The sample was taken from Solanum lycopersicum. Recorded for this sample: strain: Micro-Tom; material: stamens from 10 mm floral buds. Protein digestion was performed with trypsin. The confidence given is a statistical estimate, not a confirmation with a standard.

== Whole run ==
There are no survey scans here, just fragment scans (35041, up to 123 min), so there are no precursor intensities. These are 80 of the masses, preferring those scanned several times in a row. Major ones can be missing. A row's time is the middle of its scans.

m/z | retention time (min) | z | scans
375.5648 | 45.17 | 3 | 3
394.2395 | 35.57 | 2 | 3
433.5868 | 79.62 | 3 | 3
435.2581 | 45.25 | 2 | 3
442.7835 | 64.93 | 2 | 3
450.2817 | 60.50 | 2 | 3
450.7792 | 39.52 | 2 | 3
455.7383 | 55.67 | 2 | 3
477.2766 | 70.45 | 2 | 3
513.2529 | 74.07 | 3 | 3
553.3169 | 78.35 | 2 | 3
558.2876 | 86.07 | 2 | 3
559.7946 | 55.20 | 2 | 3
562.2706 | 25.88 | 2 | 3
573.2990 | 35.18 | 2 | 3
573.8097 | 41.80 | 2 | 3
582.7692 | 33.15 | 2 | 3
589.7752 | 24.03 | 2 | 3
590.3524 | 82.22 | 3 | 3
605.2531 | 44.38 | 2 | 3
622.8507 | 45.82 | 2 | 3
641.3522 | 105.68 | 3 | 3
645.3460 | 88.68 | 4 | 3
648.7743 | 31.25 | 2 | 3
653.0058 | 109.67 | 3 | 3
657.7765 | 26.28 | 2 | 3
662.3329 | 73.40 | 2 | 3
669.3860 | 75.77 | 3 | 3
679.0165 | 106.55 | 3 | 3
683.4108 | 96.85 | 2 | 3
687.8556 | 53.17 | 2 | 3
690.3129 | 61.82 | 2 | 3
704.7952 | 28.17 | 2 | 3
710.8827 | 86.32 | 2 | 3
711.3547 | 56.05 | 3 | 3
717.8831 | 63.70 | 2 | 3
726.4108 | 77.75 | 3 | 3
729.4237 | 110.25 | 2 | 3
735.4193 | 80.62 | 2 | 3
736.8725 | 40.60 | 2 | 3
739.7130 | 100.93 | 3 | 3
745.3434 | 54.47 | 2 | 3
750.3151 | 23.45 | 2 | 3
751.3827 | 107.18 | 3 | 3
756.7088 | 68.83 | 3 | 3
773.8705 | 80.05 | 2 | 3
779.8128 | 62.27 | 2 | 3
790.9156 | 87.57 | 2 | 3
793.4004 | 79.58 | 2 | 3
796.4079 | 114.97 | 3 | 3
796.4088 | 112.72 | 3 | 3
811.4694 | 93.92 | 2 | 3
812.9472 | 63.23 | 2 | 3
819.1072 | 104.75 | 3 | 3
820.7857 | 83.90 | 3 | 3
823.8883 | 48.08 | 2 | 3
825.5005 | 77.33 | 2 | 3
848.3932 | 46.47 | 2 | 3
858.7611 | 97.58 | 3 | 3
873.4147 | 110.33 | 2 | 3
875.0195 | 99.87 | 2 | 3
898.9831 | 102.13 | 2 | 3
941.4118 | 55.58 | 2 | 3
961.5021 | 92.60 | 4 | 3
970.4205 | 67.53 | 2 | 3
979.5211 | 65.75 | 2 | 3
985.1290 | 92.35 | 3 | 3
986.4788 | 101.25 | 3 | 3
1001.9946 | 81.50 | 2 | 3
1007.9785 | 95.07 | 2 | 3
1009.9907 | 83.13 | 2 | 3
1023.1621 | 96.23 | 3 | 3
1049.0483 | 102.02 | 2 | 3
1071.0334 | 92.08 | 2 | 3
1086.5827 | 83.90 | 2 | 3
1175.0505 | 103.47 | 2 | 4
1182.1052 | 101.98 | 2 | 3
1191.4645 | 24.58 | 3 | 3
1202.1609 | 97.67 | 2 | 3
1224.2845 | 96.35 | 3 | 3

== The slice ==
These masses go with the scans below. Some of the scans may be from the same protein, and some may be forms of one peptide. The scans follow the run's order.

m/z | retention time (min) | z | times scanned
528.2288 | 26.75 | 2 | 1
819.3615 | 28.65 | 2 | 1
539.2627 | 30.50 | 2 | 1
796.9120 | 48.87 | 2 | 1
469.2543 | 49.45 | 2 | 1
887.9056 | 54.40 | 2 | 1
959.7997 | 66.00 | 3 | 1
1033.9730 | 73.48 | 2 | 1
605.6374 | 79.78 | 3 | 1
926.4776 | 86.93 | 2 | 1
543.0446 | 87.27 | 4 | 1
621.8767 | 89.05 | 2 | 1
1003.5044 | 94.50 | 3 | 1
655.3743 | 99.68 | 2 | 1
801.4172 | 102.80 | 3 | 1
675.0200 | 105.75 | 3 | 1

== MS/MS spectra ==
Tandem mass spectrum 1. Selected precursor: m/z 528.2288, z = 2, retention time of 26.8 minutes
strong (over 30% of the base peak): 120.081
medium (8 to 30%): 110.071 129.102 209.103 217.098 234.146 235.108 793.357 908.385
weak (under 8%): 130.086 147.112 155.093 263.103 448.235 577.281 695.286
Assignments:
147.11  y(1) +K
234.15  y(2) +S
448.24  y(4) +DV
577.28  y(5) +E
793.36  y(7) +SE
908.39  y(8) +D
263.10  b(2) +FD
129.10  y(1)-H2O
130.09  y(1)-NH3
235.11  a(2)
120.08  imm. F
Likeliest peptide: FDSEEDVSK [99%]
Protein: Probable 6-phosphogluconolactonase (LOC101263711, A0A3Q7GW64)

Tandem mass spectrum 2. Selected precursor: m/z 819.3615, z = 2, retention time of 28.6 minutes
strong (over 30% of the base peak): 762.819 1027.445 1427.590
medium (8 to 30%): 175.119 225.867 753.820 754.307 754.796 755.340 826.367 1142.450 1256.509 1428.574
Assignments:
175.12  y(1) +R
755.34  y(6)
826.37  y(7) +A
1027.45  y(9) +SN
1142.45  y(10) +D
1256.51  y(11) +N
1427.59  y(13) +GN
762.82  y(14) 2+ +P
753.82  y(14)-H2O 2+
754.31  y(14)-NH3 2+
Likeliest peptide: IPGNNDSNASYSQDR [99%]
Protein: Longin domain-containing protein (A0A3Q7HSH2)

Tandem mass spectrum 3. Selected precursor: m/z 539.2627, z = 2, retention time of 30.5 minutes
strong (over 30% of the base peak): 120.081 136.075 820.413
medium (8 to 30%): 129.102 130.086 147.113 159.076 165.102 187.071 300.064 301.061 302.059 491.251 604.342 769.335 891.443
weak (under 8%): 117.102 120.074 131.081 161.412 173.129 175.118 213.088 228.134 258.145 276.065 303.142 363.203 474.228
Assignments:
175.12  y(1) +R
363.20  y(3) +TS
491.25  y(4) +Q
604.34  y(5) +L
820.41  y(7) +SE
891.44  y(8) +A
187.07  b(2) +DA
474.23  y(4)-NH3
159.08  a(2)
Likeliest peptide: DAASELQTSR [99%]
Protein: Probable 6-phosphogluconolactonase (LOC101263711, A0A3Q7GW64)

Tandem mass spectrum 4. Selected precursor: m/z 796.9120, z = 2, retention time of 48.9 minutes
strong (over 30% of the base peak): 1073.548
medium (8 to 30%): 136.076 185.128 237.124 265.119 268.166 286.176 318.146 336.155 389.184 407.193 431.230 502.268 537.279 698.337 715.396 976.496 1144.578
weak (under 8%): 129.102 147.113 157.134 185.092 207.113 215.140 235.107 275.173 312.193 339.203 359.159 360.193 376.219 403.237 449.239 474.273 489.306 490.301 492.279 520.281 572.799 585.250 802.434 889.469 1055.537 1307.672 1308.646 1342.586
Assignments:
147.11  y(1) +K
275.17  y(2) +Q
376.22  y(3) +T
489.31  y(4) +I
715.40  y(6) +PE
802.43  y(7) +S
889.47  y(8) +S
976.50  y(9) +S
1073.55  y(10) +P
537.28  y(10) 2+
1144.58  y(11) +A
572.80  y(11) 2+
1307.67  y(12) +Y
185.13  b(2) +AL
286.18  b(3) +T
449.24  b(4) +Y
520.28  b(5) +A
129.10  y(1)-H2O
1055.54  y(10)-H2O
268.17  b(3)-H2O
431.23  b(4)-H2O
502.27  b(5)-H2O
157.13  a(2)
492.28  a(5)
185.09  internal-PS
207.11  internal-YA-CO
215.14  internal-LT
235.11  internal-YA
237.12  internal-TY-CO
265.12  internal-TY
318.15  internal-TYA-H2O
336.16  internal-TYA
359.16  internal-PSSS
585.25  internal-PSSSPE
136.08  imm. Y
Likeliest peptide: ALTYAPSSSPEITQK [99%]
Protein: SH3 domain-containing protein (LOC101261231, A0A3Q7HC82)

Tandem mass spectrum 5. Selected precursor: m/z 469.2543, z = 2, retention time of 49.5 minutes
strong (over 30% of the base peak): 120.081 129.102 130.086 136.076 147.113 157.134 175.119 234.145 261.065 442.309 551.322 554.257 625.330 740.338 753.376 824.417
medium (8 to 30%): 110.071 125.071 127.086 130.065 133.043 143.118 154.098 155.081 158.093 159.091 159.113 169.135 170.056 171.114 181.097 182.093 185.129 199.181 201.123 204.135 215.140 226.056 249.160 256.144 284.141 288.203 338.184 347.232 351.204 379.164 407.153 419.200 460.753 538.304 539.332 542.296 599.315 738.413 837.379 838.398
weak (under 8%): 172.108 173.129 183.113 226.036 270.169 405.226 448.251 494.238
Assignments:
147.11  y(1) +K
234.15  y(2) +S
347.23  y(3) +L
551.32  y(5) +GF
753.38  y(7) +SD
824.42  y(8) +A
185.13  b(2) +LA
129.10  y(1)-H2O
130.09  y(1)-NH3
157.13  a(2)
120.08  imm. F
Likeliest peptide: LASDGFLSK [90%]
Protein: Probable 6-phosphogluconolactonase (LOC101263711, A0A3Q7GW64)

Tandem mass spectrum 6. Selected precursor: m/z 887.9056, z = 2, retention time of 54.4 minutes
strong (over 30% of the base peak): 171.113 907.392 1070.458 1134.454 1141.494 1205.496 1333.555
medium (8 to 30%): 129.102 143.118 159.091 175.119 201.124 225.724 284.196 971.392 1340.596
Assignments:
175.12  y(1) +R
971.39  y(8)
1134.45  y(9) +Y
1205.50  y(10) +A
1333.56  y(11) +Q
171.11  b(2) +AV
284.20  b(3) +L
907.39  y(8)-CH4SO
1070.46  y(9)-CH4SO
1141.49  y(10)-CH4SO
1340.60  y(12)-CH4SO
143.12  a(2)
201.12  internal-LS
Likeliest peptide: AVLSAQAYGM(+15.99)NDEFSR [90%]
Protein: Longin domain-containing protein (A0A3Q7HSH2)

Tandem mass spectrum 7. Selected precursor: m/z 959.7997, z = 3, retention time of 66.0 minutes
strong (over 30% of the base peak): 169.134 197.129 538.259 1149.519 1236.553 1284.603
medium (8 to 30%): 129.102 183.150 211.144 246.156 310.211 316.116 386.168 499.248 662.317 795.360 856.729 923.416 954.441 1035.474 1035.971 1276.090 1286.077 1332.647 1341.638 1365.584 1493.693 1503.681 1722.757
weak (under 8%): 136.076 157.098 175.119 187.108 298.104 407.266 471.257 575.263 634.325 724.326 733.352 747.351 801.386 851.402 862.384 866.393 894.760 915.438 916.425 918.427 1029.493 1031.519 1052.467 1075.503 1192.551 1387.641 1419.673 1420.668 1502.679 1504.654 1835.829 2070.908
Assignments:
175.12  y(1) +R
246.16  y(2) +A
538.26  y(4) +YE
724.33  y(6) +AD
795.36  y(7) +A
866.39  y(8) +A
923.42  y(9) +G
1052.47  y(10) +E
1149.52  y(11) +P
575.26  y(11) 2+
1236.55  y(12) +S
1365.58  y(13) +E
1493.69  y(14) +K
747.35  y(14) 2+
1722.76  y(16) +ND
1835.83  y(17) +I
918.43  y(17) 2+
1035.47  y(19) 2+ +YA
1192.55  y(22) 2+ +SNI
1284.60  y(24) 2+ +PS
856.73  y(24) 3+
197.13  b(2) +VP
310.21  b(3) +I
407.27  b(4) +P
1276.09  y(24)-NH3 2+
1332.65  y(25)-NH3 2+
169.13  a(2)
183.15  internal-PI-CO
211.14  internal-PI
386.17  internal-PSSN
471.26  internal-INDK
499.25  internal-PSSNI
662.32  internal-PSSNIY
136.08  imm. Y
1035.97  y(19) 2+ isotope
Likeliest peptide: VPIPSSNIYAINDKESPEGAAADYEAR [99%]
Protein: Probable 6-phosphogluconolactonase (LOC101263711, A0A3Q7GW64)

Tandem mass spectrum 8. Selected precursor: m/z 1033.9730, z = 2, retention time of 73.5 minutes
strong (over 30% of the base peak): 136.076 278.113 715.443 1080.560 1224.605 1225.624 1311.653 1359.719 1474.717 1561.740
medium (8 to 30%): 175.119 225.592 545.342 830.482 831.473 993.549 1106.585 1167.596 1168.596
Assignments:
175.12  y(1) +R
545.34  y(5)
715.44  y(7) +GL
830.48  y(8) +D
993.55  y(9) +Y
1080.56  y(10) +S
1167.60  y(11) +S
1224.61  y(12) +G
1311.65  y(13) +S
1474.72  y(14) +Y
1561.74  y(15) +S
278.11  b(2) +YN
136.08  imm. Y
1168.60  y(11) isotope
Likeliest peptide: YNNNSYSGSSYDGLGSLIR [99%]
Protein: SH3 domain-containing protein (LOC101261231, A0A3Q7HC82)

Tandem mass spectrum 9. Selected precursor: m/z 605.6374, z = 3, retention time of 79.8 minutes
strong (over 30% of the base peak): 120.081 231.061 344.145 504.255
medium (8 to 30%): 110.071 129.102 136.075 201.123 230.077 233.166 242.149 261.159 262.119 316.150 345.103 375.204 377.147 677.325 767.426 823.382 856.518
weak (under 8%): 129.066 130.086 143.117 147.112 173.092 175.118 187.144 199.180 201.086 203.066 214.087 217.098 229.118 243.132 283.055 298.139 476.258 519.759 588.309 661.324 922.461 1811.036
Assignments: none
Likeliest peptide: unassigned

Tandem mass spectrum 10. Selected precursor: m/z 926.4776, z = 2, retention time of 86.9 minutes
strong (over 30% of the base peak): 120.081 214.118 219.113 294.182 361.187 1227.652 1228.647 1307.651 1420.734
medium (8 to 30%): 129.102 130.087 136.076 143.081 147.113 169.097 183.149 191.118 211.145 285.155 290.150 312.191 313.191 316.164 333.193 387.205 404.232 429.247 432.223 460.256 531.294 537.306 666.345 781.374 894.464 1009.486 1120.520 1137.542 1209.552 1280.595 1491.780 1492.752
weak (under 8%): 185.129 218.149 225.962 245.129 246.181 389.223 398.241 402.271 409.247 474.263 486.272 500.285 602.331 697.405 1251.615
Assignments:
147.11  y(1) +K
246.18  y(2) +V
409.25  y(3) +Y
537.31  y(5) +GA
666.35  y(6) +E
781.37  y(7) +D
894.46  y(8) +I
1009.49  y(9) +D
1137.54  y(10) +Q
1307.65  y(12) +GL
1420.73  y(13) +L
1491.78  y(14) +A
143.08  b(2) +AA
214.12  b(3) +A
361.19  b(4) +F
432.22  b(5) +A
602.33  b(7) +LG
129.10  y(1)-H2O
130.09  y(1)-NH3
1120.52  y(10)-NH3
697.41  b(8)-H2O
333.19  a(4)
404.23  a(5)
185.13  internal-AL
290.15  internal-AAF
120.08  imm. F
136.08  imm. Y
Likeliest peptide: AAAFALGLQDIDEGAYVK [99%]
Protein: SH3 domain-containing protein (LOC101261231, A0A3Q7HC82)
Probable co-eluting peptide: AFIAGIADDNGYGWAIAK, 2+, precursor 926.97. Ions: y(2) 218.15, b(2) 219.11, y(4) 402.27, b(5) 460.26, y(11) 1209.55, y(12) 1280.60

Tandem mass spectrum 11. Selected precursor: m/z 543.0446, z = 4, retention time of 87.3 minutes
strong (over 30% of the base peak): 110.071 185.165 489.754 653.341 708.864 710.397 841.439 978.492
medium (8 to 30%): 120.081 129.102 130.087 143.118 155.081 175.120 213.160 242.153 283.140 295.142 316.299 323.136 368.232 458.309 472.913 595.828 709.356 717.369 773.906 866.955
Assignments:
175.12  y(1) +R
458.31  y(4) +VLA
710.40  y(6) +HD
841.44  y(7) +M
978.49  y(8) +H
489.75  y(8) 2+
595.83  y(10) 2+ +VL
653.34  y(11) 2+ +D
717.37  y(12) 2+ +Q
773.91  y(13) 2+ +L
213.16  b(2) +LV
708.86  y(12)-NH3 2+
185.17  a(2)
155.08  internal-PG
242.15  internal-LQ
283.14  internal-QPG
110.07  imm. H
Likeliest peptide: LVQPGGALQDVLHMHDVLAR [99%]
Protein: SH3 domain-containing protein (LOC101261231, A0A3Q7HC82)

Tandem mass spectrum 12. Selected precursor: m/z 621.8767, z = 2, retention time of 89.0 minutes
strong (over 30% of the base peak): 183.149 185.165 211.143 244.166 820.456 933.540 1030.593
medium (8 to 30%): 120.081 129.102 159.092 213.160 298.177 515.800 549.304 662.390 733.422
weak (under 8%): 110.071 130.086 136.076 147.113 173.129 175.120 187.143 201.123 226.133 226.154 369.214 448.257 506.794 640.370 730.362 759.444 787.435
Assignments:
147.11  y(1) +K
244.17  y(2) +P
448.26  y(4) +GF
549.30  y(5) +T
662.39  y(6) +I
733.42  y(7) +A
820.46  y(8) +S
933.54  y(9) +L
1030.59  y(10) +P
515.80  y(10) 2+
213.16  b(2) +VL
129.10  y(1)-H2O
130.09  y(1)-NH3
226.15  y(2)-H2O
506.79  y(10)-H2O 2+
185.17  a(2)
173.13  internal-LS-CO
183.15  internal-LP-CO
201.12  internal-LS
211.14  internal-LP
298.18  internal-PLS
369.21  internal-PLSA
120.08  imm. F
Likeliest peptide: VLPLSAITGFPK [99%]
Protein: Probable 6-phosphogluconolactonase (LOC101263711, A0A3Q7GW64)

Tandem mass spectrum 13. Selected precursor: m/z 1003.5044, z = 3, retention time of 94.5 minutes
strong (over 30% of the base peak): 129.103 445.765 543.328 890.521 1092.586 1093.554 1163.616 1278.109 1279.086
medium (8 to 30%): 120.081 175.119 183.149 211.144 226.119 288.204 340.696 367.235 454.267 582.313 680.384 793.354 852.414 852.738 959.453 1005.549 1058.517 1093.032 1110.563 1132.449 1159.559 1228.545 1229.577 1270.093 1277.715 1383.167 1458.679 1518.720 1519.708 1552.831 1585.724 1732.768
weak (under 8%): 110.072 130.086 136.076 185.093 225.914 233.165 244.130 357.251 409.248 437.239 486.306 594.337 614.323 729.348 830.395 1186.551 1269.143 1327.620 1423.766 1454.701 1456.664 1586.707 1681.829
Assignments: none
Likeliest peptide: no peptide assigned
Part of the spectrum fits: KPTEGPQQMIQVVLNNATVETDNPDLR, 3+, precursor 1003.18. Ions: y(1) 175.12, y(2) 288.20, y(5) 614.32, y(6) 729.35, y(7) 830.40, y(9) 1058.52, b(10) 1110.56, y(10) 1159.56, y(13) 1458.68

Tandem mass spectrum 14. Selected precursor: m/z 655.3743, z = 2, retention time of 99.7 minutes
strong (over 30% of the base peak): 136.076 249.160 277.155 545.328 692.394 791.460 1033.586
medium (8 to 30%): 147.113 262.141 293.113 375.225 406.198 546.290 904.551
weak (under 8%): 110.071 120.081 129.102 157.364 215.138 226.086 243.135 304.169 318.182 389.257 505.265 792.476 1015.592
Assignments:
147.11  y(1) +K
262.14  y(2) +D
375.23  y(3) +L
545.33  y(5) +GI
692.39  y(6) +F
791.46  y(7) +V
904.55  y(8) +I
1033.59  y(9) +E
277.16  b(2) +LY
406.20  b(3) +E
129.10  y(1)-H2O
1015.59  y(9)-H2O
249.16  a(2)
215.14  internal-EI-CO
243.14  internal-EI
293.11  internal-YE
318.18  internal-FGI
505.27  internal-YEIV
120.08  imm. F
136.08  imm. Y
Likeliest peptide: LYEIVFGILDK [99%]
Protein: SH3 domain-containing protein (LOC101261231, A0A3Q7HC82)

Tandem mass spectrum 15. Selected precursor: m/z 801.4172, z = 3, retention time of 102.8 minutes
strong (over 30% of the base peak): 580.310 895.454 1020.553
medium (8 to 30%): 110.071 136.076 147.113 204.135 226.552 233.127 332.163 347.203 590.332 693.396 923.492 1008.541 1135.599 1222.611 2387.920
Assignments:
147.11  y(1) +K
204.14  y(2) +G
590.33  y(6)
923.49  y(9) +YAV
1020.55  y(10) +P
1135.60  y(11) +D
1222.61  y(12) +S
580.31  b(5)
693.40  b(6) +L
347.20  b(6) 2+
895.45  b(8) +SD
1008.54  b(9) +L
332.16  internal-PYA
110.07  imm. H
136.08  imm. Y
Likeliest peptide: HSLEILSDLATSDPYAVAMALGK [99%]
Protein: SH3 domain-containing protein (LOC101261231, A0A3Q7HC82)

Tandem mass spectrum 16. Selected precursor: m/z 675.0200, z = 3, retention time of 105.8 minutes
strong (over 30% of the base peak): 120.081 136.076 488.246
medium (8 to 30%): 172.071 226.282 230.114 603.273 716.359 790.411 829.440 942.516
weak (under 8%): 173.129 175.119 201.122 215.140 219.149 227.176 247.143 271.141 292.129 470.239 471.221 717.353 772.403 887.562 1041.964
Assignments:
175.12  y(1) +R
488.25  y(4) +PSE
603.27  y(5) +D
716.36  y(6) +L
829.44  y(7) +L
942.52  y(8) +L
230.11  b(2) +TQ
790.41  b(7)
470.24  y(4)-H2O
471.22  y(4)-NH3
772.40  b(7)-H2O
227.18  internal-LL
292.13  internal-YQ
120.08  imm. F
136.08  imm. Y
Likeliest peptide: TQFNSVLYQLLLDPSER [99%]
Protein: SH3 domain-containing protein (LOC101261231, A0A3Q7HC82)

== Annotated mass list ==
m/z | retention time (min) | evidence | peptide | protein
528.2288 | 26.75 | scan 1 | FDSEEDVSK | Probable 6-phosphogluconolactonase (A0A3Q7GW64)
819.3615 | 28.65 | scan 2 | IPGNNDSNASYSQDR | Longin domain-containing protein (A0A3Q7HSH2)
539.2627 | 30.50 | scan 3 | DAASELQTSR | Probable 6-phosphogluconolactonase (A0A3Q7GW64)
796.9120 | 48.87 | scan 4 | ALTYAPSSSPEITQK | SH3 domain-containing protein (A0A3Q7HC82)
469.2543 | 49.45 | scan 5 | LASDGFLSK | Probable 6-phosphogluconolactonase (A0A3Q7GW64)
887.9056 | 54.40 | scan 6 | AVLSAQAYGM(+15.99)NDEFSR | Longin domain-containing protein (A0A3Q7HSH2)
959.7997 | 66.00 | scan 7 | VPIPSSNIYAINDKESPEGAAADYEAR | Probable 6-phosphogluconolactonase (A0A3Q7GW64)
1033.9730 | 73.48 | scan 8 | YNNNSYSGSSYDGLGSLIR | SH3 domain-containing protein (A0A3Q7HC82)
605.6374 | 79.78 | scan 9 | no label | -
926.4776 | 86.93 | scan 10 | AAAFALGLQDIDEGAYVK | SH3 domain-containing protein (A0A3Q7HC82)
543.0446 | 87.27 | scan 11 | LVQPGGALQDVLHMHDVLAR | SH3 domain-containing protein (A0A3Q7HC82)
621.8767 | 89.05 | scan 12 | VLPLSAITGFPK | Probable 6-phosphogluconolactonase (A0A3Q7GW64)
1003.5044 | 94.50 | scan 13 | no label | -
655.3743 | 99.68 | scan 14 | LYEIVFGILDK | SH3 domain-containing protein (A0A3Q7HC82)
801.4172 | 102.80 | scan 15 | HSLEILSDLATSDPYAVAMALGK | SH3 domain-containing protein (A0A3Q7HC82)
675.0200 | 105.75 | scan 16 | TQFNSVLYQLLLDPSER | SH3 domain-containing protein (A0A3Q7HC82)

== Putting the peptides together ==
- Scans 1, 3, 5, 7 and 12: 5 peptides of Probable 6-phosphogluconolactonase (LOC101263711, A0A3Q7GW64). These scans cover residues 13-21, 92-127, 136-147 and 251-260 of its 260 residues.
- Scans 2 and 6: 2 peptides of Longin domain-containing protein (A0A3Q7HSH2). These scans cover residues 36-50 and 94-109 of its 233 residues.
- Scans 4, 8, 10, 11, 14, 15 and 16: 7 peptides of SH3 domain-containing protein (LOC101261231, A0A3Q7HC82). These scans cover residues 218-243, 309-351, 375-391, 497-514 and 1077-1095 of its 1197 residues.